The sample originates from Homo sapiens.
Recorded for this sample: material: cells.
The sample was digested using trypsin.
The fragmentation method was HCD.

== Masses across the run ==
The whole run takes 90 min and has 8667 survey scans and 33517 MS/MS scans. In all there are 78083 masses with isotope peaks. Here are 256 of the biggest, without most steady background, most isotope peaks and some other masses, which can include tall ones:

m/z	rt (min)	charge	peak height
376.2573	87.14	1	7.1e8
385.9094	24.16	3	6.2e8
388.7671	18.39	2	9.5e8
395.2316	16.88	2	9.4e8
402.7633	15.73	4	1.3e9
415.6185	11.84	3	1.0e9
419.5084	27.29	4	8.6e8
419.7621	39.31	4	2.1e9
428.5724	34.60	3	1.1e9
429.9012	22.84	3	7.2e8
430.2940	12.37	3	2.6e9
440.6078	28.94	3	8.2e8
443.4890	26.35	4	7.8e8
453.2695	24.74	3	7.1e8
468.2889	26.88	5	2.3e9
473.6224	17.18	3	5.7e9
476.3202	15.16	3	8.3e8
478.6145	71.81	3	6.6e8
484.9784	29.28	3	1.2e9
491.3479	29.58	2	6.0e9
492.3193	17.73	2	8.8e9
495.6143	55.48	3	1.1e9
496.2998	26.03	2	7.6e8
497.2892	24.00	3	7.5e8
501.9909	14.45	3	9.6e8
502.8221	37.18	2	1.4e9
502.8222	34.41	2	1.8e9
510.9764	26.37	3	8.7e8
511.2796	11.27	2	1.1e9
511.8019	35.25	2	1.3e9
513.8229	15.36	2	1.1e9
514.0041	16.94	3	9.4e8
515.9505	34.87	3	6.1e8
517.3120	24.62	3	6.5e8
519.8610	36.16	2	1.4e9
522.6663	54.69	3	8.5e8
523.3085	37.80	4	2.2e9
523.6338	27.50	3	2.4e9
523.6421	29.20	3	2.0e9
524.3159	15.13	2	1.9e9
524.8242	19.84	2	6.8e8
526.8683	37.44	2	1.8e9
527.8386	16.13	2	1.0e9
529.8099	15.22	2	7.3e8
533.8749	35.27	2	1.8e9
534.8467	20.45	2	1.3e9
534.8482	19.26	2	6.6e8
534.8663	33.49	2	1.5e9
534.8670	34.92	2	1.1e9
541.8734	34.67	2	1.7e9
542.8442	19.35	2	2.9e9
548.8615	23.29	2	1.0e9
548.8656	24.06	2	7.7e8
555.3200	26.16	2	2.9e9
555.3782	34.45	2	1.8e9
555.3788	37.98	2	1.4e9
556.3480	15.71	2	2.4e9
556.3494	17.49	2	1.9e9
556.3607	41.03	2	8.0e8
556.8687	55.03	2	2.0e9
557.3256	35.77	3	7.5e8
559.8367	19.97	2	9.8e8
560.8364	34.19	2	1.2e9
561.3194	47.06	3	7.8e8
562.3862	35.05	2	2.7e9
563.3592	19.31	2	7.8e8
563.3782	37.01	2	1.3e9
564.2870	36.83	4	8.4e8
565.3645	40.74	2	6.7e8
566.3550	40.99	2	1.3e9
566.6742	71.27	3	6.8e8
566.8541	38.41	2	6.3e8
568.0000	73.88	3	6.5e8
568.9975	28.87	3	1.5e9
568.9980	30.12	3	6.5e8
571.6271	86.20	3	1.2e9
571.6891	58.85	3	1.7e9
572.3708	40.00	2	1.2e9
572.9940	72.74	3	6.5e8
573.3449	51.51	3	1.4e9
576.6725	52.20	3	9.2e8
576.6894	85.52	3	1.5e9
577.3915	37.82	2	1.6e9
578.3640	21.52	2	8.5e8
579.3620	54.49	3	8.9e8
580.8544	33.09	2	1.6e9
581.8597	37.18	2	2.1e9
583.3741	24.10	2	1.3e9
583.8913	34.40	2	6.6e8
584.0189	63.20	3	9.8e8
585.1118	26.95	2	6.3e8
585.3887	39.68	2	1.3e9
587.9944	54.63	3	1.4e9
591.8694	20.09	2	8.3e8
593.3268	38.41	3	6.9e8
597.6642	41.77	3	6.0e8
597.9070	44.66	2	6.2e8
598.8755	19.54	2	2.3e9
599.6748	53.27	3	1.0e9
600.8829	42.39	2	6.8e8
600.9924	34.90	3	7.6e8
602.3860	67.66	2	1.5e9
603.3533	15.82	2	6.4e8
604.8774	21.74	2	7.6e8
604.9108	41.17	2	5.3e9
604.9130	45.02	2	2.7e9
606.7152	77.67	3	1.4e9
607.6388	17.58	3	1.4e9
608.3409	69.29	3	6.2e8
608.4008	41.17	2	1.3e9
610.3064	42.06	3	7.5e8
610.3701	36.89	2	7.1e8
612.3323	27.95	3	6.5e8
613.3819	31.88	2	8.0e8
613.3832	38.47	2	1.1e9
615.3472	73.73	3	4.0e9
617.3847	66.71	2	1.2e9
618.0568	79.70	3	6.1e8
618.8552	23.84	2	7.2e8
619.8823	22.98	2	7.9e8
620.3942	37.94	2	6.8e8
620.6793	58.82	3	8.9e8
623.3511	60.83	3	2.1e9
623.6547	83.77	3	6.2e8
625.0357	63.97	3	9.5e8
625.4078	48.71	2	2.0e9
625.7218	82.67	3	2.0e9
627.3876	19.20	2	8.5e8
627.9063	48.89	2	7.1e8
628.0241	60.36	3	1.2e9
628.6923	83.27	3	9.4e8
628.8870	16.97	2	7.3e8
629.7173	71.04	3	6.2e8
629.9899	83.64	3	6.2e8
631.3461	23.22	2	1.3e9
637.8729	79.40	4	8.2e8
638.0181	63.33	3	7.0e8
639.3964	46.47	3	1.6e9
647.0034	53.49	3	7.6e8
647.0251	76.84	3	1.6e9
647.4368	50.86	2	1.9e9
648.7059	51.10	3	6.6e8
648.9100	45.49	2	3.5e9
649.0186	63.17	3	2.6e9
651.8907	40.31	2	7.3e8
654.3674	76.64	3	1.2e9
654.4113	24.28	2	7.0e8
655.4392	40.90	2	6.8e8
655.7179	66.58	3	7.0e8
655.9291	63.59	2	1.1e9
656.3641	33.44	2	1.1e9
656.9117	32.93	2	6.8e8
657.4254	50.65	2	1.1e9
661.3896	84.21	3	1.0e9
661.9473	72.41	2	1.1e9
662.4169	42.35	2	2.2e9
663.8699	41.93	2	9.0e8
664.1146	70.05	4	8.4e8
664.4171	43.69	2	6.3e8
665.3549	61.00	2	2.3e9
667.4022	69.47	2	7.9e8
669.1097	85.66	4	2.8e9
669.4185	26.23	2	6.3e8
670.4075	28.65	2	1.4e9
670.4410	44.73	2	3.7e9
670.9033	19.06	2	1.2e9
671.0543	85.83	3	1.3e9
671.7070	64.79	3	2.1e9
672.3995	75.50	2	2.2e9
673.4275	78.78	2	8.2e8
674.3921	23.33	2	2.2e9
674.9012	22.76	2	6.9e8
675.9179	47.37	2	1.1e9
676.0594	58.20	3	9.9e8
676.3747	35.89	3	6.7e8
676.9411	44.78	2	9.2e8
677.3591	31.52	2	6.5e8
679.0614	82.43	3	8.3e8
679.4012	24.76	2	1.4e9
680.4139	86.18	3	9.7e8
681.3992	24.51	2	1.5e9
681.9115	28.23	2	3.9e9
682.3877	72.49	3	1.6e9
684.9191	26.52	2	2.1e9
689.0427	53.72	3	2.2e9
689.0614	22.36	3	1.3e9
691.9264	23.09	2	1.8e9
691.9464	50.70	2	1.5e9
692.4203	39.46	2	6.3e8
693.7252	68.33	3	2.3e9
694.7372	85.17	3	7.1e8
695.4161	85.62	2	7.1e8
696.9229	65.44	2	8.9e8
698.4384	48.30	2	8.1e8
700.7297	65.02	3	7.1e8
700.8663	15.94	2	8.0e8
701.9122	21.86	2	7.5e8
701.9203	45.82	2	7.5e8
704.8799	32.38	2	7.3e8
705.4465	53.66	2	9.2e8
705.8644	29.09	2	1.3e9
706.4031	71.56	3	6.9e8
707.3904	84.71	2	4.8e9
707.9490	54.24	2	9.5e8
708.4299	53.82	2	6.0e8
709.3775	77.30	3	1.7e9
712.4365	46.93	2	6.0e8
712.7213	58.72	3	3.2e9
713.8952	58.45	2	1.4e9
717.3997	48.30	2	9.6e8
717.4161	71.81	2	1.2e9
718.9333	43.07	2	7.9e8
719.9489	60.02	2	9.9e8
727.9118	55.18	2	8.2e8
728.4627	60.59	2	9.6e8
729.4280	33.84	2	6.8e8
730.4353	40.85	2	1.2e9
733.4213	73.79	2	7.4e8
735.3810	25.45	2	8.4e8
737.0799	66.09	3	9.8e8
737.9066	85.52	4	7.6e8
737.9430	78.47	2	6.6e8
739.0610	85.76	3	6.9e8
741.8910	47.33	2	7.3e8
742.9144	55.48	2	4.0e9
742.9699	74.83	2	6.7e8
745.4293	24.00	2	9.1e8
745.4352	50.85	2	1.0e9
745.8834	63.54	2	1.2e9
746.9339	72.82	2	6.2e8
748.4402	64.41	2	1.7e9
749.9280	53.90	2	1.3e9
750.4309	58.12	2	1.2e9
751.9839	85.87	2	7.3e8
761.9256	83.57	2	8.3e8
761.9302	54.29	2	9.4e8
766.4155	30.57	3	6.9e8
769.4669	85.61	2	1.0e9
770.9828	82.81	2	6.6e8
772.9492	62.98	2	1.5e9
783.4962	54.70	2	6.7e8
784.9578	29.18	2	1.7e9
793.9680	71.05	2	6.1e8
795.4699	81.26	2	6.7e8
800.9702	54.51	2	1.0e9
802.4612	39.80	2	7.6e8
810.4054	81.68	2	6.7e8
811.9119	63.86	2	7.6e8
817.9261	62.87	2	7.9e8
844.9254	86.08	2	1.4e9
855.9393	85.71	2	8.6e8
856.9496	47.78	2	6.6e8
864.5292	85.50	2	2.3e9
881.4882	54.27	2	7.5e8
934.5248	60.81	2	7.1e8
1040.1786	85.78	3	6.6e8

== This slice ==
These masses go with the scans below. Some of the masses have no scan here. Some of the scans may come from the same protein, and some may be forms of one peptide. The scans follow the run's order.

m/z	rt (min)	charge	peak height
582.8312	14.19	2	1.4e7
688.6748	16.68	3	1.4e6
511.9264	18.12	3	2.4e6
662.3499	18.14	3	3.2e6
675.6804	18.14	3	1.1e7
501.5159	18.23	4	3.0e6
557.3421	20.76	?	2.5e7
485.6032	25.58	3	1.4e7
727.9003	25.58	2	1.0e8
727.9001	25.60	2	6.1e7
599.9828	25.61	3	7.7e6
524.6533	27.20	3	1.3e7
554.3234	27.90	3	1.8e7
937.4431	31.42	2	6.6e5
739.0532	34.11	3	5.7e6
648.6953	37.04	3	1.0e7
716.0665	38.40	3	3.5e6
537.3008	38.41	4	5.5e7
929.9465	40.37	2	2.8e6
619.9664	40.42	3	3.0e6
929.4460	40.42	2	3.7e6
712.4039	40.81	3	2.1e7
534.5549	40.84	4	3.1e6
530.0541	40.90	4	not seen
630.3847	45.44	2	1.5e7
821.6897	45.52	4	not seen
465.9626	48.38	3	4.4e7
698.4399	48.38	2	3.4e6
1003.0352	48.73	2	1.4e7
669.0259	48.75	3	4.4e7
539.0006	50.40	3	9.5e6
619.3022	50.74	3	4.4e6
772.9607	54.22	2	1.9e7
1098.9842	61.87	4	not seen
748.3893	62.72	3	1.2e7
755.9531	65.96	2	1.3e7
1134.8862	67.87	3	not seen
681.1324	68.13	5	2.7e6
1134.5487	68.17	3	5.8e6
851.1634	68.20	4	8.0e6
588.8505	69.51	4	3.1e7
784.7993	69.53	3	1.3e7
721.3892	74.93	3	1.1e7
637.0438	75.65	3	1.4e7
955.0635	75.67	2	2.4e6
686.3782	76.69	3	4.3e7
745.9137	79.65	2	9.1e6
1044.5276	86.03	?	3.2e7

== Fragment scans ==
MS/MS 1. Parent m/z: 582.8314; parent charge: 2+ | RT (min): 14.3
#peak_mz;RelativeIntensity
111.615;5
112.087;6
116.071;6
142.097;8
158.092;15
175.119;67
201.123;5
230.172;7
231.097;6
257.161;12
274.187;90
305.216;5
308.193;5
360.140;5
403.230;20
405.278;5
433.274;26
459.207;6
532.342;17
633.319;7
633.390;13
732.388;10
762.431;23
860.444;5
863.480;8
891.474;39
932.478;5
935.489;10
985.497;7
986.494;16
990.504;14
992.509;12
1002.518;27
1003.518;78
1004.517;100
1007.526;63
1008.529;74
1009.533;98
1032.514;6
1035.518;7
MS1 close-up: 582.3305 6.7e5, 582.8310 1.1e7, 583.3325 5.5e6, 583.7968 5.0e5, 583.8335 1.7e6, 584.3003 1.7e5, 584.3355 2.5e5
Putative IDs:
* (tmtpro)-QVTEEVR [99%]
Annotated peaks:
ion	m/z
y1	175.119
y2	274.187
y3	403.230
y5	633.319
y6	732.388
b1	433.274
b2	532.342
b3	633.390
b4	762.431
b5	891.474
y1-NH3	158.092
y2-NH3	257.161
a1	405.278
a5	863.480
int(TEE)	360.140
int(VTEE)	459.207
R-NH3 immonium	112.087
cleaved tag	305.216

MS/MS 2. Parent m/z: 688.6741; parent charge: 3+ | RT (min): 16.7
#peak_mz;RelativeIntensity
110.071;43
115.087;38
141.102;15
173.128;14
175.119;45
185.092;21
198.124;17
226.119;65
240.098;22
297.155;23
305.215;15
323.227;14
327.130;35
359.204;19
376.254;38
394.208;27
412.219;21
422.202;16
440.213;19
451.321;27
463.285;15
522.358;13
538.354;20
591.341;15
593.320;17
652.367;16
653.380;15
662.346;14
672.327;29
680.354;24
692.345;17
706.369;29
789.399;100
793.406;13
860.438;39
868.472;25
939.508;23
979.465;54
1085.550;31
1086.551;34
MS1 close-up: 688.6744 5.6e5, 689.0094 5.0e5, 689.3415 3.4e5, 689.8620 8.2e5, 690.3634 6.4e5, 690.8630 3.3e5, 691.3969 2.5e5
Putative IDs:
* (tmtpro)-ASQDSADPQAPAQGNFR [99%]
Annotated peaks:
ion	m/z
y1	175.119
y6	692.345
y7	789.399
y8	860.438
y10	1085.550
b1	376.254
b2	463.285
b3	591.341
b4	706.369
b5	793.406
b7	979.465
int(PQA)	297.155
int(PQAP)	394.208
cleaved tag	305.215
y10 isotope	1086.551

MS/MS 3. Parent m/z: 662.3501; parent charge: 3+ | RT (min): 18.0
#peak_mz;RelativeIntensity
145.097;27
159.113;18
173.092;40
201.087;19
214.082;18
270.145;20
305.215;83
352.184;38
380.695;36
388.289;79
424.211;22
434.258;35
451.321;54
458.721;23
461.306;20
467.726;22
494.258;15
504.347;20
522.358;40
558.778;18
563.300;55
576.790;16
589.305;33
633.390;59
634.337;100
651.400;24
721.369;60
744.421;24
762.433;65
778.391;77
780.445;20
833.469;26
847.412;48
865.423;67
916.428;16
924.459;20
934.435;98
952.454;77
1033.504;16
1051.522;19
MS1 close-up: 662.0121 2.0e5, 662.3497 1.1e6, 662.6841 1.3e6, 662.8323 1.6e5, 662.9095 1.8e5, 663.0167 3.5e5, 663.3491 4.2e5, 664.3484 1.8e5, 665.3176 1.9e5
Putative IDs: unidentified

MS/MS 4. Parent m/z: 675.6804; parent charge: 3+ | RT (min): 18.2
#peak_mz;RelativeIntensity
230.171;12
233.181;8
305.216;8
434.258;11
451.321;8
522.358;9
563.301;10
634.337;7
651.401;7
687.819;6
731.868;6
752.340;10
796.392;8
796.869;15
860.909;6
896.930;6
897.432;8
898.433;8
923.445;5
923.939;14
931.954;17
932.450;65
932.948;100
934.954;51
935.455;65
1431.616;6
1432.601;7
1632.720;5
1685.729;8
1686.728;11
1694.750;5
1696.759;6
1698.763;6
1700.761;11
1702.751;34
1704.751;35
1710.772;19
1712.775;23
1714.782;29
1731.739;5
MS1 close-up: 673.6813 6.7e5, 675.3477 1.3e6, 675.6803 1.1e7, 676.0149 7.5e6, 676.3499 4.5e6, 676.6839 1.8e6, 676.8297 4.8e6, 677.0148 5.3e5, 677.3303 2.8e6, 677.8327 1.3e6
Putative IDs:
* (tmtpro)-EEASGSSVTAEEAK(tmtpro) with a sodium ion in place of a proton (+21.982 Da); the site is not settled [40%]
Annotated peaks:
ion	m/z
y1	451.321
y2	522.358
y3	651.401
y12^2	731.868
y13^2	796.392
b1	434.258
b2	563.301
b3	634.337
cleaved tag	305.216

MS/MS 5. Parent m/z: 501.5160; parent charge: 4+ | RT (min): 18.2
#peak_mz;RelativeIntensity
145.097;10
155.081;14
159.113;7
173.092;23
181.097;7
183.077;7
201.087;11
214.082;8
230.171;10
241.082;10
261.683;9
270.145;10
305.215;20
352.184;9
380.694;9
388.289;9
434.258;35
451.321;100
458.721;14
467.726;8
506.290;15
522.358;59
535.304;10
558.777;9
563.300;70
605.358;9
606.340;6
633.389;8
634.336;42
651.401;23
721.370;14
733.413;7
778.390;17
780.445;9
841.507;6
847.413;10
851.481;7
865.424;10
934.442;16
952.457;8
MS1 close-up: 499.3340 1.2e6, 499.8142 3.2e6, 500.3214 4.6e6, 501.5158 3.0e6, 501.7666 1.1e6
Putative IDs:
* (tmtpro)-EEASGSSVTAEEAK(tmtpro) [99%]
Annotated peaks:
ion	m/z
y1	451.321
y2	522.358
y2^2	261.683
y3	651.401
y4	780.445
y5	851.481
b1	434.258
b2	563.300
b3	634.336
b4	721.370
b5	778.390
b6	865.424
b7	952.457
y3-H2O	633.389
b6-H2O	847.413
b7-H2O	934.442
a2	535.304
a3	606.340
int(TA-CO)	145.097
int(TA-H2O)	155.081
int(TA)	173.092
int(EA-H2O)	183.077
int(EA)	201.087
cleaved tag	305.215

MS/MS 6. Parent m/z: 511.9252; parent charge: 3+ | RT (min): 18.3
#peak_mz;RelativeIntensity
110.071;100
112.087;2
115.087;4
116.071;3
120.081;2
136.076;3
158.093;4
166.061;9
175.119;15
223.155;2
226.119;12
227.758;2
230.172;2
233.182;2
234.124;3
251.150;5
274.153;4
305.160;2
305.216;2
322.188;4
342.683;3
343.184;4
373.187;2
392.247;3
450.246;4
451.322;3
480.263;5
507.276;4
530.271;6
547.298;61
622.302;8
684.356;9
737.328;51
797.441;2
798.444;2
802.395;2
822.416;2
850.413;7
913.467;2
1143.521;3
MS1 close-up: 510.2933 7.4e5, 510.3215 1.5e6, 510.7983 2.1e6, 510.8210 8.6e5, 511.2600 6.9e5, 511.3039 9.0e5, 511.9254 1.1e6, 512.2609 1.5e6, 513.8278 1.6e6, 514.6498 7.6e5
Putative IDs:
* (tmtpro)-SDDDIHPQFR [99%]
Annotated peaks:
ion	m/z
y1	175.119
y2	322.188
y3	450.246
y4	547.298
y4^2	274.153
y5	684.356
y5^2	342.683
y6	797.441
b1	392.247
b2	507.276
b3	622.302
b4	737.328
b5	850.413
y1-NH3	158.093
y2-NH3	305.160
y4-NH3	530.271
a5	822.416
int(IH-CO)	223.155
int(PQ)	226.119
int(IH)	251.150
int(PQF)	373.187
H immonium	110.071
R-NH3 immonium	112.087
F immonium	120.081
cleaved tag	305.216

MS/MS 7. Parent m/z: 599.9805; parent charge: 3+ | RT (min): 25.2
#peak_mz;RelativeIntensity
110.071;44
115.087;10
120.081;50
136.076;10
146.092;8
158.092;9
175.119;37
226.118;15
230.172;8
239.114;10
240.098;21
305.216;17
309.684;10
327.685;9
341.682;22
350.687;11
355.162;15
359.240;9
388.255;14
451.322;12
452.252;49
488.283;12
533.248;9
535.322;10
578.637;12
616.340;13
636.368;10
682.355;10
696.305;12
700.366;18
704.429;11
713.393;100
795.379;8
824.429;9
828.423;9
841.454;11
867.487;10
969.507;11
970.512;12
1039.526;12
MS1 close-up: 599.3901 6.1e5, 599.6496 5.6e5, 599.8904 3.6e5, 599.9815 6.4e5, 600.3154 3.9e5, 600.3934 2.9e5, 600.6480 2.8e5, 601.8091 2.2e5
Putative IDs:
* (tmtpro)-M(ox)FTQQQPQELAR at M+1 [90%]
Annotated peaks:
ion	m/z
y1	175.119
y3	359.240
y4	488.283
y5	616.340
y6	713.393
y7	841.454
y8	969.507
b1	452.252
b3	700.366
b4	828.423
y1-NH3	158.092
y7-NH3	824.429
b2-CH4SO	535.322
b3-CH4SO	636.368
b3-H2O	682.355
int(QP)	226.118
int(PQE)	355.162
F immonium	120.081
cleaved tag	305.216
y8 isotope	970.512
Likely co-fragmented peptide: (tmtpro)-QTLGYHVYPTC(cam)R [z=3] - y4 533.248, b4 704.429, y6 795.379, b5 867.487

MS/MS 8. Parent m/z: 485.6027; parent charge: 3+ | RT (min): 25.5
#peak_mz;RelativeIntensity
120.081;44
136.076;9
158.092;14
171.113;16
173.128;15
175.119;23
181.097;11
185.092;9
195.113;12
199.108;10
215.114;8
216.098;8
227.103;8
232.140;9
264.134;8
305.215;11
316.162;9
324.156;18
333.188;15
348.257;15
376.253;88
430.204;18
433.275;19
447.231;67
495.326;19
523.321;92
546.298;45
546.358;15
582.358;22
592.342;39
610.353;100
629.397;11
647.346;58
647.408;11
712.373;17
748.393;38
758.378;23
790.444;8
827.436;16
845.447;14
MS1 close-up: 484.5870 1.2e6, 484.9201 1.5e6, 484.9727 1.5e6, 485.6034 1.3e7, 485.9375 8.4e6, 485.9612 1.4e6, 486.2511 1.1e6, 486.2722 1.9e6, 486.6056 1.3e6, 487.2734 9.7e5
Putative IDs:
* (tmtpro)-AFSPTTVNTGR [99%]
Annotated peaks:
ion	m/z
y1	175.119
y2	232.140
y3	333.188
y4	447.231
y5	546.298
y6	647.346
y7	748.393
y8	845.447
b1	376.253
b2	523.321
b3	610.353
y1-NH3	158.092
y2-NH3	215.114
y3-NH3	316.162
y4-NH3	430.204
y8-H2O	827.436
b3-H2O	592.342
b5-H2O	790.444
a1	348.257
a2	495.326
a3	582.358
int(PT-CO)	171.113
int(PT-H2O)	181.097
int(SP)	185.092
int(PT)	199.108
int(NT)	216.098
F immonium	120.081
cleaved tag	305.215

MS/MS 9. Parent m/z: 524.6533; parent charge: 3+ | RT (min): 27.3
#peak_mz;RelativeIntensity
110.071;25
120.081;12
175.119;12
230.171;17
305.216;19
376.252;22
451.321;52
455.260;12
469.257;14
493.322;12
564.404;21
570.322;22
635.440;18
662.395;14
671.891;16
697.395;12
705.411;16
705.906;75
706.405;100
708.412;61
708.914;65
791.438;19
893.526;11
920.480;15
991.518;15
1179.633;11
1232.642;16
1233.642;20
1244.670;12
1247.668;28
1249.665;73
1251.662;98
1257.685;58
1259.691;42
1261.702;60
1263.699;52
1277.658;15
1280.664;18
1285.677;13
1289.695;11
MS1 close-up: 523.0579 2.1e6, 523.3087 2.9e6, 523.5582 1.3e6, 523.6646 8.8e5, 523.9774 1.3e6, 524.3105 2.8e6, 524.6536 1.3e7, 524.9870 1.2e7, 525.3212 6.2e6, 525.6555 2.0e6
Putative IDs:
* (tmtpro)-AFREEAIK(tmtpro) [99%]
Annotated peaks:
ion	m/z
y1	451.321
y2	564.404
y3	635.440
y5	893.526
b1	376.252
b5^2	469.257
b3-NH3	662.395
b4-NH3	791.438
b5-NH3	920.480
b6-NH3	991.518
F immonium	120.081
cleaved tag	305.216

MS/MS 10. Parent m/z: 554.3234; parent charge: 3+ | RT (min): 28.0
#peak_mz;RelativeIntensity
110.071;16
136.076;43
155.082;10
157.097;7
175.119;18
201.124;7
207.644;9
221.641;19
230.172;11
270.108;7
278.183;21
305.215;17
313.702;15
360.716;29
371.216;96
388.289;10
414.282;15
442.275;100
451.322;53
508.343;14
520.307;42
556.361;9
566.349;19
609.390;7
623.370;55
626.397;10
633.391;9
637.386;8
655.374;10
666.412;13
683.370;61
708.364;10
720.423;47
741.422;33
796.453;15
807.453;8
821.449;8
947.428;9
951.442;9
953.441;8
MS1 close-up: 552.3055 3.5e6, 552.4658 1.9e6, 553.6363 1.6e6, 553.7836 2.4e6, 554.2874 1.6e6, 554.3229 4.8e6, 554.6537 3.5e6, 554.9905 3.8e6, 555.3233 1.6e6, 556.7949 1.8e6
Putative IDs:
* (tmtpro)-HIADLSPGDK(tmtpro) [99%]
Annotated peaks:
ion	m/z
y1	451.322
y2	566.349
y3	623.370
y4	720.423
y4^2	360.716
y5	807.453
b1	442.275
b1^2	221.641
b2^2	278.183
b3	626.397
b3^2	313.702
b4	741.422
b4^2	371.216
a1	414.282
int(PG)	155.082
int(LS)	201.124
int(PGD)	270.108
H immonium	110.071
cleaved tag	305.215
Likely co-fragmented peptide: (tmtpro)-GSAYLEAGGTK(tmtpro) [z=3] - b3 520.307, y3 609.390, y4 666.412, b4 683.370, b5 796.453

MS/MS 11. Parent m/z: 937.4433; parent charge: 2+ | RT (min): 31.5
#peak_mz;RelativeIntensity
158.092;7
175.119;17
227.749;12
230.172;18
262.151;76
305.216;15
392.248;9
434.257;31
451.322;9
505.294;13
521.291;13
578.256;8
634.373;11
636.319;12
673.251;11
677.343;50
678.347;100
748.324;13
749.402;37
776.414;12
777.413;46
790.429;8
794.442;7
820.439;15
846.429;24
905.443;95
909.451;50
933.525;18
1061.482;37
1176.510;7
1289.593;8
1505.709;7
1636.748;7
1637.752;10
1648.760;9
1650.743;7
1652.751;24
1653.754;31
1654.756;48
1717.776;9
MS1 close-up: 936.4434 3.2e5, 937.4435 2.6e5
Putative IDs:
* (tmtpro)-SEIDALEM(ox)SSNDSR [99%]
Annotated peaks:
ion	m/z
y1	175.119
y2	262.151
y5	578.256
b1	392.248
b2	521.291
b3	634.373
b4	749.402
b5	820.439
b6	933.525
y1-NH3	158.092
y7-CH4SO	748.324
y10-CH4SO	1061.482
y11-CH4SO	1176.510
y12-CH4SO	1289.593
precursor-CH4SO^2	905.443
cleaved tag	305.216

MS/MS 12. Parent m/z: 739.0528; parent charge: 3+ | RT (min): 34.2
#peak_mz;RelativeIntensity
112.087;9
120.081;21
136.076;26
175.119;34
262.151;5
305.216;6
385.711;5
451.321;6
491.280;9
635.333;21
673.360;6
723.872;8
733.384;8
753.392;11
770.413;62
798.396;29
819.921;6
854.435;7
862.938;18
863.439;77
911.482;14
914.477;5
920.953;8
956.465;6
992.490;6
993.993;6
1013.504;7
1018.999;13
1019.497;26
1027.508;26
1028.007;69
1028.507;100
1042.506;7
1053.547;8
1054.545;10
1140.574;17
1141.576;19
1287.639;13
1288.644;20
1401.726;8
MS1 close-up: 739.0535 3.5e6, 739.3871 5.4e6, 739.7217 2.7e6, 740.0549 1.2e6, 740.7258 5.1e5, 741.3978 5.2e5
Putative IDs:
* (tmtpro)-ADSGYLFSGSRPPSQVSR [90%]
Annotated peaks:
ion	m/z
y1	175.119
y2	262.151
y6	673.360
y7	770.413
y7^2	385.711
y16^2	862.938
b2	491.280
b4	635.333
b5	798.396
b6	911.482
y7-NH3	753.392
y10-NH3	1053.547
y11-NH3	1140.574
y12-NH3	1287.639
y16-NH3^2	854.435
precursor-NH3^3	733.384
R-NH3 immonium	112.087
F immonium	120.081
Y immonium	136.076
cleaved tag	305.216
y10-NH3 isotope	1054.545
y11-NH3 isotope	1141.576
y12-NH3 isotope	1288.644

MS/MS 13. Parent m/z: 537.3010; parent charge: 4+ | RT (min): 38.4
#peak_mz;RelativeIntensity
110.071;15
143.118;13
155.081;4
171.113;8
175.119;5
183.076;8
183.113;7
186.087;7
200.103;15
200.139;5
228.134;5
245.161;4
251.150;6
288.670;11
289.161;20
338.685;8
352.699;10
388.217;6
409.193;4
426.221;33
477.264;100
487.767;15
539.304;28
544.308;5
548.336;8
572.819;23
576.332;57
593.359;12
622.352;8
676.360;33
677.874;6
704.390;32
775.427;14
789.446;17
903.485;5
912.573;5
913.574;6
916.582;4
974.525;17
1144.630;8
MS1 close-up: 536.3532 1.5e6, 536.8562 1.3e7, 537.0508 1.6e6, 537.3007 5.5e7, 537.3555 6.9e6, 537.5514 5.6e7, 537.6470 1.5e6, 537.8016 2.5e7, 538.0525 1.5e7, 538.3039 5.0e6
Putative IDs:
* (tmtpro)-GDVQAQVGLGQLHLHGGR [99%]
Annotated peaks:
ion	m/z
y1	175.119
y3	289.161
y4	426.221
y5	539.304
y6	676.360
y6^2	338.685
y7	789.446
y9	974.525
y9^2	487.767
y10^2	544.308
y11	1144.630
y11^2	572.819
y12^2	622.352
b2	477.264
b3	576.332
b4	704.390
b5	775.427
b6	903.485
y4-NH3	409.193
y13-NH3^2	677.874
a3	548.336
int(GL-CO)	143.118
int(GL)	171.113
int(GQ)	186.087
int(QA)	200.103
int(VQ-CO)	200.139
int(VQ)	228.134
int(LH)	251.150
H immonium	110.071

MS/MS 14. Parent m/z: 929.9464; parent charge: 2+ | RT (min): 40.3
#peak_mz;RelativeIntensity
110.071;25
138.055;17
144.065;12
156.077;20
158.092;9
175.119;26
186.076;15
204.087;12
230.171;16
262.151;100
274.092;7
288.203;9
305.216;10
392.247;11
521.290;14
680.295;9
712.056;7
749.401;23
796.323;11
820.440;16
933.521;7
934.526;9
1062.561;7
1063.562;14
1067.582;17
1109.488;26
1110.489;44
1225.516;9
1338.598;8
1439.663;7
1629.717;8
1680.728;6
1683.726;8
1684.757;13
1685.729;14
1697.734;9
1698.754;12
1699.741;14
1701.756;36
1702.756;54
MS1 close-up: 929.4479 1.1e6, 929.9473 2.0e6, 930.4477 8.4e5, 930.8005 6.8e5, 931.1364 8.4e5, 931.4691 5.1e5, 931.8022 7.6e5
Putative IDs:
* (tmtpro)-SEIDALEMSSNDSR at M+1 [99%]
Annotated peaks:
ion	m/z
y1	175.119
y2	262.151
y7	796.323
y10	1109.488
b1	392.247
b2	521.290
b4	749.401
b5	820.440
b6	933.521
b7	1062.561
y1-NH3	158.092
cleaved tag	305.216
b6 isotope	934.526
b7 isotope	1063.562
y10 isotope	1110.489

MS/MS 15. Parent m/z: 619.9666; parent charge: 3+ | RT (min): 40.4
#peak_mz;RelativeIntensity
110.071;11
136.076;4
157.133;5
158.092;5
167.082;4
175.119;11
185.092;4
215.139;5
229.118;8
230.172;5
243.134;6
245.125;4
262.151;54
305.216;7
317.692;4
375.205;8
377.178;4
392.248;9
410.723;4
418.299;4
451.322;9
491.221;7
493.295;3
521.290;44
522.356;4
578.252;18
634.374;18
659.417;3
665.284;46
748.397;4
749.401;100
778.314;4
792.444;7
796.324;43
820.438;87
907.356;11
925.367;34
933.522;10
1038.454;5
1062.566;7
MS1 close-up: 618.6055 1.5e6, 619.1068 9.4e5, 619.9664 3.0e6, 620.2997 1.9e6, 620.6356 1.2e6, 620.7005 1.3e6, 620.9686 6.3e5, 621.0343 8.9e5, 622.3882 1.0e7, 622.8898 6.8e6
Compared with scan 11, the neutral mass is about 15.99 Da lighter. The peaks in common include that scan's b2, b3, b4, b5, b6, y1, y2 and y5.
Putative IDs:
* (tmtpro)-SEIDALEMSSNDSR [99%]
Annotated peaks:
ion	m/z
y1	175.119
y2	262.151
y3	377.178
y4	491.221
y5	578.252
y6	665.284
y7	796.324
y8	925.367
y9	1038.454
b1	392.248
b2	521.290
b3	634.374
b4	749.401
b5	820.438
b6	933.522
b7	1062.566
y1-NH3	158.092
y2-NH3	245.125
y7-H2O	778.314
y8-H2O	907.356
a2	493.295
a5	792.444
int(EI-CO)	215.139
int(ID)	229.118
int(EI)	243.134
cleaved tag	305.216

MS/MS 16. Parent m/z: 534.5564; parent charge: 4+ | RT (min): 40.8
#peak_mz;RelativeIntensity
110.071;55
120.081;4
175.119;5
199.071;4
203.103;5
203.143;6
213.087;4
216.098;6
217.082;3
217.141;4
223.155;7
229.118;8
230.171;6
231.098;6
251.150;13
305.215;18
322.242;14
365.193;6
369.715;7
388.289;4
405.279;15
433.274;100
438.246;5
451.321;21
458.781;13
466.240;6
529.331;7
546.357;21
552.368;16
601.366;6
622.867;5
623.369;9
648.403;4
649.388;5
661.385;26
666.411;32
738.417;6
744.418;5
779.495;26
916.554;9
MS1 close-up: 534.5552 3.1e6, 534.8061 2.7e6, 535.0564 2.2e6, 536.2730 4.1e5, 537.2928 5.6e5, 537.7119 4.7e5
Putative IDs:
* (tmtpro)-QLDTETNLHLNTK(tmtpro) [99%]
Annotated peaks:
ion	m/z
y1	451.321
y2	552.368
y3	666.411
y4	779.495
y5	916.554
y5^2	458.781
y8^2	622.867
b1	433.274
b2	546.357
b3	661.385
y3-H2O	648.403
y3-NH3	649.388
b2-NH3	529.331
b4-H2O	744.418
a1	405.279
int(DT-H2O)	199.071
int(TE-CO)	203.103
int(TE-H2O)	213.087
int(TN)	216.098
int(DT)	217.082
int(LH-CO)	223.155
int(LD)	229.118
int(TE)	231.098
int(LH)	251.150
int(NLH)	365.193
int(TNLH)	466.240
H immonium	110.071
cleaved tag	305.215

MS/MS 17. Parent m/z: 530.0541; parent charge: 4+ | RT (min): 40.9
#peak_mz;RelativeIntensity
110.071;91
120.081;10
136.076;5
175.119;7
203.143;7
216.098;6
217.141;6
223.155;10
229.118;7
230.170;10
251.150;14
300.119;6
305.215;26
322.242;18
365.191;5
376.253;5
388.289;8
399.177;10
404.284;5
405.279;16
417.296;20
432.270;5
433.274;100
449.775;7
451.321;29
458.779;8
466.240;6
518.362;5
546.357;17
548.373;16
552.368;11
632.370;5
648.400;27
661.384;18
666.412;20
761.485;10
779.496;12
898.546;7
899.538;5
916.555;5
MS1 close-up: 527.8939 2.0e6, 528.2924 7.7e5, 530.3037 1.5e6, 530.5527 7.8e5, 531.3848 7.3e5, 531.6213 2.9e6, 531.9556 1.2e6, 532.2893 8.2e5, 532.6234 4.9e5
Putative IDs:
* (tmtpro)-QLDTET(-h2o)NLHLNTK(tmtpro) [40%]
* (tmtpro)-QLDT(-h2o)ETNLHLNTK(tmtpro) [35%]
* (tmtpro)-QLDTE(-h2o)TNLHLNTK(tmtpro) [15%]
The doubt is over which residue is modified.
Annotated peaks (top candidate):
ion	m/z
y1	451.321
y2	552.368
y3	666.412
y4	779.496
y5	916.555
y5^2	458.779
b1	433.274
b2	546.357
b3	661.384
y3-H2O	648.400
y4-H2O	761.485
y5-H2O	898.546
y5-H2O^2	449.775
a1	405.279
a2	518.362
int(NT)	216.098
int(LH-CO)	223.155
int(LD)	229.118
int(LH)	251.150
int(NLH)	365.191
int(HLNT)	466.240
H immonium	110.071
cleaved tag	305.215

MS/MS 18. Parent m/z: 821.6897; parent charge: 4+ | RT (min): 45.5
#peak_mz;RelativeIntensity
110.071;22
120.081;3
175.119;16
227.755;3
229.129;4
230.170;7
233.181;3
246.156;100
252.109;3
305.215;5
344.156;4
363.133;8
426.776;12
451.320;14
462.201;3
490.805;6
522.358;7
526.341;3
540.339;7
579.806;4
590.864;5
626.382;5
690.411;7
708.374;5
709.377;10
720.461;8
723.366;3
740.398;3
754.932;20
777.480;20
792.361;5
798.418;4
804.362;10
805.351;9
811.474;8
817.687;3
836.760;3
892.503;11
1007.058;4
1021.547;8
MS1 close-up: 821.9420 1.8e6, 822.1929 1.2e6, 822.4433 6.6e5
Putative IDs:
* (tmtpro)-K(tmtpro)DQVTAQEIFQDNHEDGPTAK(tmtpro) [99%]
Annotated peaks:
ion	m/z
y1	451.320
y2	522.358
y4	720.461
y5	777.480
y6	892.503
y7	1021.547
y8^2	579.806
b2^2	426.776
b3^2	490.805
b4^2	540.339
b5^2	590.864
b6^2	626.382
b7^2	690.411
b8^2	754.932
b9^2	811.474
int(NH)	252.109
H immonium	110.071
F immonium	120.081
cleaved tag	305.215

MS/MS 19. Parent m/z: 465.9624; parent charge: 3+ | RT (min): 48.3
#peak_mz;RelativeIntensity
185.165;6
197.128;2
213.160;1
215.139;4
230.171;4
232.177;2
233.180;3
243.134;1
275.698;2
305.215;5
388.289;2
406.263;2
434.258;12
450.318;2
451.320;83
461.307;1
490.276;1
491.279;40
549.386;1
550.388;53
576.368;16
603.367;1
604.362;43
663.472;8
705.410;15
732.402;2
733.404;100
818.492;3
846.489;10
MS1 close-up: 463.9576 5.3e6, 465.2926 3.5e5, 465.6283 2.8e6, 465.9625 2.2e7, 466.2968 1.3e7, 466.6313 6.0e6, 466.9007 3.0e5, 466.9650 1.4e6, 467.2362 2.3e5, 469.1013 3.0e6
Putative IDs:
* (tmtpro)-EGLEIVK(tmtpro) [99%]
Annotated peaks:
ion	m/z
y1	451.320
y2	550.388
y2^2	275.698
y3	663.472
b1	434.258
b2	491.279
b3	604.362
b4	733.404
b5	846.489
a1	406.263
a3	576.368
a4	705.410
a5	818.492
int(IV-CO)	185.165
int(IV)	213.160
int(LE-CO)	215.139
int(LE)	243.134
cleaved tag	305.215

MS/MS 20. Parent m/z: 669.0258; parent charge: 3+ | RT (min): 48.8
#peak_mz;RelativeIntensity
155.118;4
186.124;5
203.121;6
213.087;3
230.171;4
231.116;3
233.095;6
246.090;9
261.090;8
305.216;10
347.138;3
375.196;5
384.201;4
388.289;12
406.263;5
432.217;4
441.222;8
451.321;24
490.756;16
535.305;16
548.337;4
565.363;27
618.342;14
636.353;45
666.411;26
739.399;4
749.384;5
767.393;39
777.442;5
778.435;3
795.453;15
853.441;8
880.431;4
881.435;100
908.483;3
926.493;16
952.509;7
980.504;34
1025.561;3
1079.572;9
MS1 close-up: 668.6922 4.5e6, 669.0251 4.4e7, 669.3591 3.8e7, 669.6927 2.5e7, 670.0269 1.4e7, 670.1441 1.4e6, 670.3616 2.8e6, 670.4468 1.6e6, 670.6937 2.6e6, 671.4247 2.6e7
Putative IDs:
* (tmtpro)-TETMNVVMETNK(tmtpro) [99%]
Annotated peaks:
ion	m/z
y1	451.321
y2	565.363
y3	666.411
y4	795.453
y5	926.493
y6	1025.561
b1	406.263
b2	535.305
b3	636.353
b4	767.393
b5	881.435
b6	980.504
b7	1079.572
y2-NH3	548.337
y4-H2O	777.442
y5-H2O	908.483
b3-H2O	618.342
b4-H2O	749.384
a4	739.399
a5	853.441
a6	952.509
int(VM-CO)	203.121
int(VM)	231.116
int(TM)	233.095
int(MN)	246.090
int(ME)	261.090
int(TMN)	347.138
cleaved tag	305.216

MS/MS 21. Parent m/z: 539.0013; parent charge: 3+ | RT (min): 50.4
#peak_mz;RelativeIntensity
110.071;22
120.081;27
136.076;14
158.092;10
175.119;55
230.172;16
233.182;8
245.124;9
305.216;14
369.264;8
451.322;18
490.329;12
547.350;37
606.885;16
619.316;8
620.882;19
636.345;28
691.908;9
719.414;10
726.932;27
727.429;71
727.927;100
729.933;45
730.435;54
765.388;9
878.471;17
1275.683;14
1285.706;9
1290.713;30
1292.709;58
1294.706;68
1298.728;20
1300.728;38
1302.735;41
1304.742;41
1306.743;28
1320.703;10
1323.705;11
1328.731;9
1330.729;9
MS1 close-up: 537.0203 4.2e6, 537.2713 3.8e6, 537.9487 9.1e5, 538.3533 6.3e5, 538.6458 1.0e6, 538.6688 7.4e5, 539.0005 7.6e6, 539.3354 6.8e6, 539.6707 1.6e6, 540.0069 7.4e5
Putative IDs:
* (tmtpro)-K(tmtpro)LENFLSR [99%]
Annotated peaks:
ion	m/z
y1	175.119
y5	636.345
y6	765.388
y7	878.471
b1^2	369.264
b3^2	490.329
b4^2	547.350
b5^2	620.882
y1-NH3	158.092
y2-NH3	245.124
y5-NH3	619.316
F immonium	120.081
cleaved tag	305.216

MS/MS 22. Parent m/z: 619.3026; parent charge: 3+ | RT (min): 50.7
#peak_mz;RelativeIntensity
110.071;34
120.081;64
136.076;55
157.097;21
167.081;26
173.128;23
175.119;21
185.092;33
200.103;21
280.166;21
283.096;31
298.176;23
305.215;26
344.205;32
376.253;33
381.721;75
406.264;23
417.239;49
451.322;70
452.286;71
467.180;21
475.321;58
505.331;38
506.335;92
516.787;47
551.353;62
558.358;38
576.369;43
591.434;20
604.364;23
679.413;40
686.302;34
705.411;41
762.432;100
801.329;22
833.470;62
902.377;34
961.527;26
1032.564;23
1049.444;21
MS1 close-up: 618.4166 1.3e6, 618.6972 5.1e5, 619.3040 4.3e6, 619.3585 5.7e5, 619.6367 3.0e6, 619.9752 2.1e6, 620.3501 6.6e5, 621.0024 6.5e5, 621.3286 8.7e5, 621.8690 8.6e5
Putative IDs:
* (tmtpro)-AVTEGAQAVEEPSIC(triox) [70%]
Annotated peaks:
ion	m/z
y2	283.096
y4	467.180
b1	376.253
b2	475.321
b3	576.369
b4	705.411
b5	762.432
b6	833.470
b7	961.527
b8	1032.564
b3-H2O	558.358
int(PSI-H2O)	280.166
int(PSI)	298.176
cleaved tag	305.215

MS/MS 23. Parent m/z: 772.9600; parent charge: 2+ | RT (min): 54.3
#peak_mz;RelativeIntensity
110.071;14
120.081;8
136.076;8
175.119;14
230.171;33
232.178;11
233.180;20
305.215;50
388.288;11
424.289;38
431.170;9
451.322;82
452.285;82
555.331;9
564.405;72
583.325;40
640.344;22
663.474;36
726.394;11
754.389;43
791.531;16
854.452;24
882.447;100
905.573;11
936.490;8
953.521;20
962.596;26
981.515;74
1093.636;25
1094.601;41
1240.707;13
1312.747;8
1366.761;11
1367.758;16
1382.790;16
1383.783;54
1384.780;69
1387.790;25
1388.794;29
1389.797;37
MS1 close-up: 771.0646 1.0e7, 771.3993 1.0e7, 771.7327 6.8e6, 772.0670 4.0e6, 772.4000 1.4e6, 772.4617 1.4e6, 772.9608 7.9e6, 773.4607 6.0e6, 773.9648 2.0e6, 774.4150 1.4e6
Putative IDs:
* (tmtpro)-FMGNQVLK(tmtpro) [99%]
Annotated peaks:
ion	m/z
y1	451.322
y2	564.405
y3	663.474
y4	791.531
y5	905.573
y6	962.596
y7	1093.636
b1	452.285
b2	583.325
b3	640.344
b4	754.389
b5	882.447
b6	981.515
b7	1094.601
a1	424.289
a2	555.331
a4	726.394
a5	854.452
a6	953.521
int(MGNQ)	431.170
F immonium	120.081
cleaved tag	305.215

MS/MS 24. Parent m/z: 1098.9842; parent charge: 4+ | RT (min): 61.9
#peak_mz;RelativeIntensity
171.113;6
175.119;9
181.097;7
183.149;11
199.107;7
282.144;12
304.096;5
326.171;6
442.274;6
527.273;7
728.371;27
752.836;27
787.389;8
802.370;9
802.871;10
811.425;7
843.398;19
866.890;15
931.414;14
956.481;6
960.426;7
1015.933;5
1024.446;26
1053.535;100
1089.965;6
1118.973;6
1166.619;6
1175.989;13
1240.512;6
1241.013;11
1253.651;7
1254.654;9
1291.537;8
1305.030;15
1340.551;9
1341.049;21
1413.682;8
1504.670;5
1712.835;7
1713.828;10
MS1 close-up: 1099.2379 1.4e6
Putative IDs:
* (tmtpro)-HTEDREEGMDVEEGEMGDEEAPTTC(cam)SIPIDYNLYR at M+1 [99%]
Annotated peaks:
ion	m/z
y1	175.119
y5	728.371
y6	843.398
y7	956.481
y8	1053.535
y8^2	527.273
y9	1166.619
y10	1253.651
y11	1413.682
y14	1712.835
b1	442.274
b4	787.389
b10	1504.670
b10^2	752.836
b11^2	802.370
b12^2	866.890
b13^2	931.414
b15^2	1024.446
b16^2	1089.965
b18^2	1175.989
b19^2	1240.512
b20^2	1305.030
b21^2	1340.551
b15-NH3^2	1015.933
int(PT-CO)	171.113
int(PT-H2O)	181.097
int(PT)	199.107
int(GMD)	304.096
int(PID)	326.171
b11^2 isotope	802.871
b19^2 isotope	1241.013
y10 isotope	1254.654
b21^2 isotope	1341.049
y14 isotope	1713.828

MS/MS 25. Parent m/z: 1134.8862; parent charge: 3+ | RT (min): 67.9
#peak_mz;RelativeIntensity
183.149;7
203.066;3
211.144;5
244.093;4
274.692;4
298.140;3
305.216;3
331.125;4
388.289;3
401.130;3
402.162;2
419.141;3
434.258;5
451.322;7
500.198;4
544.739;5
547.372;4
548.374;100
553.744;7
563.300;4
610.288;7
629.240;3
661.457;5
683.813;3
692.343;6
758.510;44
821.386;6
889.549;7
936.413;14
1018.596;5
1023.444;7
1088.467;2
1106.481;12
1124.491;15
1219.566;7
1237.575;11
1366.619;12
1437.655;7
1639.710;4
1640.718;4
Putative IDs:
* (tmtpro)-EEEEDSTIEASDQVSDDTVEMPLPK(tmtpro) at M+1 [98%]
Annotated peaks:
ion	m/z
y1	451.322
y2	548.374
y2^2	274.692
y3	661.457
y4	758.510
y5	889.549
y6	1018.596
b1	434.258
b2	563.300
b3	692.343
b4	821.386
b5	936.413
b6	1023.444
b7	1124.491
b8	1237.575
b9	1366.619
b10	1437.655
b12	1639.710
b7-H2O	1106.481
b8-H2O	1219.566
int(PL-CO)	183.149
int(DS)	203.066
int(PL)	211.144
int(DQ)	244.093
int(SDQ)	331.125
int(ASDQ)	402.162
int(SDDT)	419.141
cleaved tag	305.216
b12 isotope	1640.718

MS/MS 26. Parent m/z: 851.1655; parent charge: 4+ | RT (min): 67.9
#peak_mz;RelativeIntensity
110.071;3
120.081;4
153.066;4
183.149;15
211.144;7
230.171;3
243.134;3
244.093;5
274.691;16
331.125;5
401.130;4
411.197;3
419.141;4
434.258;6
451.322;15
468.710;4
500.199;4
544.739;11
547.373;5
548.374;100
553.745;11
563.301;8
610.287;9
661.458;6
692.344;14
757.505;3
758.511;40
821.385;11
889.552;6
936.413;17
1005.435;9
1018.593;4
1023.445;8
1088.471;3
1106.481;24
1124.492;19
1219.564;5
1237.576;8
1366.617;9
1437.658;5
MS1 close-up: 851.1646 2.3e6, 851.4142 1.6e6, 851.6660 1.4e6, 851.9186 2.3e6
Putative IDs:
* (tmtpro)-EEEEDSTIEASDQVSDDTVEMPLPK(tmtpro) [99%]
Annotated peaks:
ion	m/z
y1	451.322
y2	548.374
y2^2	274.691
y3	661.458
y4	758.511
y5	889.552
y6	1018.593
b1	434.258
b2	563.301
b3	692.344
b4	821.385
b5	936.413
b6	1023.445
b7	1124.492
b8	1237.576
b9	1366.617
b10	1437.658
b6-H2O	1005.435
b7-H2O	1106.481
b8-H2O	1219.564
int(PL-CO)	183.149
int(PL)	211.144
int(IE)	243.134
int(DQ)	244.093
int(SDQ)	331.125
int(SDDT)	419.141

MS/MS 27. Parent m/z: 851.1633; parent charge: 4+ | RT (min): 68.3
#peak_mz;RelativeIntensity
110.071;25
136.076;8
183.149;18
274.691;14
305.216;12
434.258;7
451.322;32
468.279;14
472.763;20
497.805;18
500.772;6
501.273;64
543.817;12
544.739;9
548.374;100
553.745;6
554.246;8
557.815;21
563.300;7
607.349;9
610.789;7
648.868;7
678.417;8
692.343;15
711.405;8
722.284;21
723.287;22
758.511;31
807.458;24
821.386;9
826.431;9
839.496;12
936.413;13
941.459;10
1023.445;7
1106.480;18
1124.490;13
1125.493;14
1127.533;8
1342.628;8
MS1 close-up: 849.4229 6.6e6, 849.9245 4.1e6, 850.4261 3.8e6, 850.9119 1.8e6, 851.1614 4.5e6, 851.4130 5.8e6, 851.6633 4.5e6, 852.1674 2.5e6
The same precursor as scan 26 and at about the same time. The peaks in common include scan 26's b4, b5, b6, b7, y1, y2, y2^2 and y4.
Putative IDs:
* (tmtpro)-EEEEDSTIEASDQVSDDTVEMPLPK(tmtpro) [90%]
Annotated peaks:
ion	m/z
y1	451.322
y2	548.374
y2^2	274.691
y4	758.511
b1	434.258
b2	563.300
b3	692.343
b4	821.386
b5	936.413
b6	1023.445
b7	1124.490
b7-H2O	1106.480
cleaved tag	305.216
b7 isotope	1125.493

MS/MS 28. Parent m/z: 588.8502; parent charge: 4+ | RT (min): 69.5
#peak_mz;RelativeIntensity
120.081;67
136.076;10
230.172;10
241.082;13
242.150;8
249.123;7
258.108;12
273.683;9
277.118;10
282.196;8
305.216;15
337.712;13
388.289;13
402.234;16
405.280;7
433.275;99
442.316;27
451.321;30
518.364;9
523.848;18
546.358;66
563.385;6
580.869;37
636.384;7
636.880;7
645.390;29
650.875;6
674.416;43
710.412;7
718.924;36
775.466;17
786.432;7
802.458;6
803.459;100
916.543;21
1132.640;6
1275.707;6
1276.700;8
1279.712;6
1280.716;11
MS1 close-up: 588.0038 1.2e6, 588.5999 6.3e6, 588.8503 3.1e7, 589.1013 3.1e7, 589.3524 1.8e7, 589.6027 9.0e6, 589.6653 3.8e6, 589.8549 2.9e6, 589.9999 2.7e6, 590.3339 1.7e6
Putative IDs:
* (tmtpro)-QLQEIFENYK(tmtpro)K(tmtpro) [99%]
Annotated peaks:
ion	m/z
y1	451.321
y2^2	442.316
y3^2	523.848
y4^2	580.869
y5^2	645.390
y6^2	718.924
y7^2	775.466
b1	433.275
b2	546.358
b3	674.416
b4	803.459
b5	916.543
y5-H2O^2	636.384
y5-NH3^2	636.880
y6-NH3^2	710.412
b4-NH3	786.432
a1	405.280
a2	518.364
int(LQ)	242.150
int(FE-CO)	249.123
int(QE)	258.108
int(FE)	277.118
F immonium	120.081
Y immonium	136.076
cleaved tag	305.216

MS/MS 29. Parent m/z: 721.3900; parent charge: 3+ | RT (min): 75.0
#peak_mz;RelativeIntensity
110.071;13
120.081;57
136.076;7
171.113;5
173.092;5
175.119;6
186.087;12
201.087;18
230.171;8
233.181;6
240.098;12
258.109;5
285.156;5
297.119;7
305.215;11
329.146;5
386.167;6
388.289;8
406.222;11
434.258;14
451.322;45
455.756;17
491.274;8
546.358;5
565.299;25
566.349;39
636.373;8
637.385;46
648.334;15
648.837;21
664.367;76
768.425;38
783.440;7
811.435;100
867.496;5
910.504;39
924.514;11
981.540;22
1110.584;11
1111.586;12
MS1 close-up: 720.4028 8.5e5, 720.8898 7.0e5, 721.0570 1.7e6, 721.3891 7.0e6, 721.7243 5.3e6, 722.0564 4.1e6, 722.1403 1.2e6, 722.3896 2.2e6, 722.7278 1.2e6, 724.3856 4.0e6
Putative IDs:
* (tmtpro)-EMVFVAEQGVMADK(tmtpro) [99%]
Annotated peaks:
ion	m/z
y1	451.322
y2	566.349
y3	637.385
y4	768.425
y5	867.496
y6	924.514
b1	434.258
b2	565.299
b3	664.367
b4	811.435
b5	910.504
b6	981.540
b7	1110.584
a3	636.373
a4	783.440
int(VA)	171.113
int(AE-CO)	173.092
int(QG)	186.087
int(AE)	201.087
int(EQ-H2O)	240.098
int(EQ)	258.109
int(QGV)	285.156
int(AEQ)	329.146
int(AEQG)	386.167
F immonium	120.081
cleaved tag	305.215
b7 isotope	1111.586

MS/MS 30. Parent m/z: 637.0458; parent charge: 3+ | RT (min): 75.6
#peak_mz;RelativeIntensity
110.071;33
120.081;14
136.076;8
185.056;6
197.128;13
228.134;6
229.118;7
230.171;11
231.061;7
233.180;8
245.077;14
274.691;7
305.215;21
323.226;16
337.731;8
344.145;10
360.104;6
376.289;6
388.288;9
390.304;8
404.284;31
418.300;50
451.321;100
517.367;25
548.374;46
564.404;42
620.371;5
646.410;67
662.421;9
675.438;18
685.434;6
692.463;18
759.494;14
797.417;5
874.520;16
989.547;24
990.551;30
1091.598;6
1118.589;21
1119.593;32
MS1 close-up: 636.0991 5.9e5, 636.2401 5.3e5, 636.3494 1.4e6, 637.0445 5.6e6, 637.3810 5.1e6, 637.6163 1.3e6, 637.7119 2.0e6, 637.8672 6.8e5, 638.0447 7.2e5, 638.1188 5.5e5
Putative IDs:
* (tmtpro)-IEVLDNTQQLK(tmtpro) [95%]
Annotated peaks:
ion	m/z
y1	451.321
y2	564.404
y3	692.463
b1	418.300
b3	646.410
b4	759.494
b5	874.520
y3-NH3	675.438
a1	390.304
int(EV)	229.118
cleaved tag	305.215

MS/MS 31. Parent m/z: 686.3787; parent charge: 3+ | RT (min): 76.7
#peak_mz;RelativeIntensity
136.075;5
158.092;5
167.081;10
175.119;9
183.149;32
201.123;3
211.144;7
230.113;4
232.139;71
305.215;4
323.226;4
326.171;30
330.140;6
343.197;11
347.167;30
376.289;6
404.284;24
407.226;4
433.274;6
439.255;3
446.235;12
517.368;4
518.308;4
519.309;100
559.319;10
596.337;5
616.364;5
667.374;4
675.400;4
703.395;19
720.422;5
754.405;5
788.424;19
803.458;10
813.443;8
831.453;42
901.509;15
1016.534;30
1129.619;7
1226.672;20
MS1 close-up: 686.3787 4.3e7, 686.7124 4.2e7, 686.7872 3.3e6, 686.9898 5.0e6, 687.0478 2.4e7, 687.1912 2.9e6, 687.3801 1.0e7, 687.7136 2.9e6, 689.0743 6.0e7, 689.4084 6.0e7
Putative IDs:
* (tmtpro)-VDPSQPIDLTQLVN(deam)GR [99%]
Annotated peaks:
ion	m/z
y1	175.119
y2	232.139
y3	347.167
y4	446.235
y5	559.319
y7	788.424
y8	901.509
y9	1016.534
y10	1129.619
y11	1226.672
b1	404.284
b2	519.309
b3	616.364
b4	703.395
b5	831.453
y1-NH3	158.092
y3-NH3	330.140
b5-H2O	813.443
a1	376.289
a4	675.400
a5	803.458
int(PI-CO)	183.149
int(PI)	211.144
int(TQ)	230.113
int(PID)	326.171
int(LTQ)	343.197
int(PIDL)	439.255
cleaved tag	305.215

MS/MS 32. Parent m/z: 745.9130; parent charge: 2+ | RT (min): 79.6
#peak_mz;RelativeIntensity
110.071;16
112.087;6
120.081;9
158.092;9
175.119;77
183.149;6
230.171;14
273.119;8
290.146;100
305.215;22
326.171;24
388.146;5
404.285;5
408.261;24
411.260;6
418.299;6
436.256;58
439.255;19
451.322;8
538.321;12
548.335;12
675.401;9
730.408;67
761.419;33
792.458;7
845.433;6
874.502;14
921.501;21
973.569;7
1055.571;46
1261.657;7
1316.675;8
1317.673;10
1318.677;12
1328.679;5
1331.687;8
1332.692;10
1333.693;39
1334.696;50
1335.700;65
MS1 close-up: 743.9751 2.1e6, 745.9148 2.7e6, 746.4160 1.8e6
Putative IDs:
* (tmtpro)-MPIDLVIDDR [99%]
Annotated peaks:
ion	m/z
y1	175.119
y2	290.146
y6	730.408
y7	845.433
y9	1055.571
b1	436.256
b4	761.419
b5	874.502
b6	973.569
y1-NH3	158.092
y2-NH3	273.119
y3-NH3	388.146
a1	408.261
int(PID)	326.171
int(PIDL)	439.255
int(PIDLV)	538.321
R-NH3 immonium	112.087
cleaved tag	305.215

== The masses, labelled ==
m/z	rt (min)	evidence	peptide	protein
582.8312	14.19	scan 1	(tmtpro)-QVTEEVR	TPR
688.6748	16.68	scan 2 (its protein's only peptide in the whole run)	(tmtpro)-ASQDSADPQAPAQGNFR	SOX13 (rests on one peptide)
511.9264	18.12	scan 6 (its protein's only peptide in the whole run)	(tmtpro)-SDDDIHPQFR	NTAQ1 (rests on one peptide)
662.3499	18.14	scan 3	unassigned	-
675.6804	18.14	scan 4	(tmtpro)-EEASGSSVTAEEAK(tmtpro) plus a sodium ion in place of a proton (+21.982 Da), site not determined (only a guess)	XRCC5, if the peptide is right
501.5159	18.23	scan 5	(tmtpro)-EEASGSSVTAEEAK(tmtpro)	XRCC5
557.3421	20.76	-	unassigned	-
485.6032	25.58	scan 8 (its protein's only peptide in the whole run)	(tmtpro)-AFSPTTVNTGR	SEC61A1 (rests on one peptide)
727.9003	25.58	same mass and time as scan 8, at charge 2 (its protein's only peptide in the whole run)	(tmtpro)-AFSPTTVNTGR	SEC61A1 (rests on one peptide)
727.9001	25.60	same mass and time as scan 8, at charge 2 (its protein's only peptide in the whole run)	(tmtpro)-AFSPTTVNTGR	SEC61A1 (rests on one peptide)
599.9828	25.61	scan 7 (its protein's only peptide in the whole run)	(tmtpro)-M(ox)FTQQQPQELAR at M+1	KCTD12 (rests on one peptide)
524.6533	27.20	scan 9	(tmtpro)-AFREEAIK(tmtpro)	XRCC5
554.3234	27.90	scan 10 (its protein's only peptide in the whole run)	(tmtpro)-HIADLSPGDK(tmtpro)	NCKIPSD (rests on one peptide)
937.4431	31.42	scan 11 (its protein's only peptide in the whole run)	(tmtpro)-SEIDALEM(ox)SSNDSR	ABCB1 (rests on one peptide)
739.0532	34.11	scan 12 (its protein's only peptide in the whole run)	(tmtpro)-ADSGYLFSGSRPPSQVSR	TMEM201 (rests on one peptide)
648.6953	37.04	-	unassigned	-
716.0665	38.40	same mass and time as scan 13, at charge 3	(tmtpro)-GDVQAQVGLGQLHLHGGR	SEL1L
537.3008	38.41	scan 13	(tmtpro)-GDVQAQVGLGQLHLHGGR	SEL1L
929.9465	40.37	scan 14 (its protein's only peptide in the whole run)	(tmtpro)-SEIDALEMSSNDSR at M+1	ABCB1 (rests on one peptide)
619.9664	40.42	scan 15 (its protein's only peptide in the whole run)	(tmtpro)-SEIDALEMSSNDSR	ABCB1 (rests on one peptide)
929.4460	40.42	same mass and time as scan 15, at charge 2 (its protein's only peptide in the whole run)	(tmtpro)-SEIDALEMSSNDSR	ABCB1 (rests on one peptide)
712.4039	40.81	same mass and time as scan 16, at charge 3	(tmtpro)-QLDTETNLHLNTK(tmtpro)	TPR
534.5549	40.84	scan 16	(tmtpro)-QLDTETNLHLNTK(tmtpro)	TPR
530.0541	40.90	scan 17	(tmtpro)-QLDTET(-h2o)NLHLNTK(tmtpro) (site uncertain)	TPR
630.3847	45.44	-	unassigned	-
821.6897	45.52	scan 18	(tmtpro)-K(tmtpro)DQVTAQEIFQDNHEDGPTAK(tmtpro)	XRCC5
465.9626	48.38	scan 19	(tmtpro)-EGLEIVK(tmtpro)	XRCC5
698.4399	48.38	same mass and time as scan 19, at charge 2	(tmtpro)-EGLEIVK(tmtpro)	XRCC5
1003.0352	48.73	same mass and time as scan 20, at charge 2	(tmtpro)-TETMNVVMETNK(tmtpro)	TPR
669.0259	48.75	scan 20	(tmtpro)-TETMNVVMETNK(tmtpro)	TPR
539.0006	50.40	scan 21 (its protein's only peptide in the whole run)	(tmtpro)-K(tmtpro)LENFLSR	RRP36 (rests on one peptide)
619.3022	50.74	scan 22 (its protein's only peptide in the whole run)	(tmtpro)-AVTEGAQAVEEPSIC(triox) (uncertain)	NDUFS1, if the peptide is right (rests on one peptide)
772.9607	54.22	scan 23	(tmtpro)-FMGNQVLK(tmtpro)	XRCC5
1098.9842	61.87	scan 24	(tmtpro)-HTEDREEGMDVEEGEMGDEEAPTTC(cam)SIPIDYNLYR at M+1	THOC1
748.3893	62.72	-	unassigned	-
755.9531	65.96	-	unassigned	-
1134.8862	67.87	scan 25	(tmtpro)-EEEEDSTIEASDQVSDDTVEMPLPK(tmtpro) at M+1	TPR
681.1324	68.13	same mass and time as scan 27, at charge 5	(tmtpro)-EEEEDSTIEASDQVSDDTVEMPLPK(tmtpro)	TPR
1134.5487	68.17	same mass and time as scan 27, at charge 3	(tmtpro)-EEEEDSTIEASDQVSDDTVEMPLPK(tmtpro)	TPR
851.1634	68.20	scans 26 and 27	(tmtpro)-EEEEDSTIEASDQVSDDTVEMPLPK(tmtpro)	TPR
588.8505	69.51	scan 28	(tmtpro)-QLQEIFENYK(tmtpro)K(tmtpro)	TPR
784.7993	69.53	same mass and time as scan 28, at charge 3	(tmtpro)-QLQEIFENYK(tmtpro)K(tmtpro)	TPR
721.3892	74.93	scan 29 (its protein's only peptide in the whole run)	(tmtpro)-EMVFVAEQGVMADK(tmtpro)	SH3BP5L (rests on one peptide)
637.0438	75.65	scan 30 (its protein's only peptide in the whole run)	(tmtpro)-IEVLDNTQQLK(tmtpro)	PAH (rests on one peptide)
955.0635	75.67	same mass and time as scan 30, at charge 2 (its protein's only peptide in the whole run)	(tmtpro)-IEVLDNTQQLK(tmtpro)	PAH (rests on one peptide)
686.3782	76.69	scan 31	(tmtpro)-VDPSQPIDLTQLVN(deam)GR	MRPL15
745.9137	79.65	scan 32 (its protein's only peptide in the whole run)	(tmtpro)-MPIDLVIDDR	MEIS1 (rests on one peptide)
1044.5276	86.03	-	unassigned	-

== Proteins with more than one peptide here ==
- Scans 1, 16, 17, 20, 25, 26, 27 and 28: 5 peptides of Nucleoprotein TPR (TPR, P12270). These scans cover residues 674-684, 879-891, 981-987, 1266-1277 and 1833-1857 of its 2363 residues.
- Scans 5, 9, 18, 19 and 23: 5 peptides of X-ray repair cross-complementing protein 5 (XRCC5, P13010). These scans cover residues 203-209, 356-363, 545-565, 641-648 and 689-702 of its 732 residues. Scan 4 may belong here too.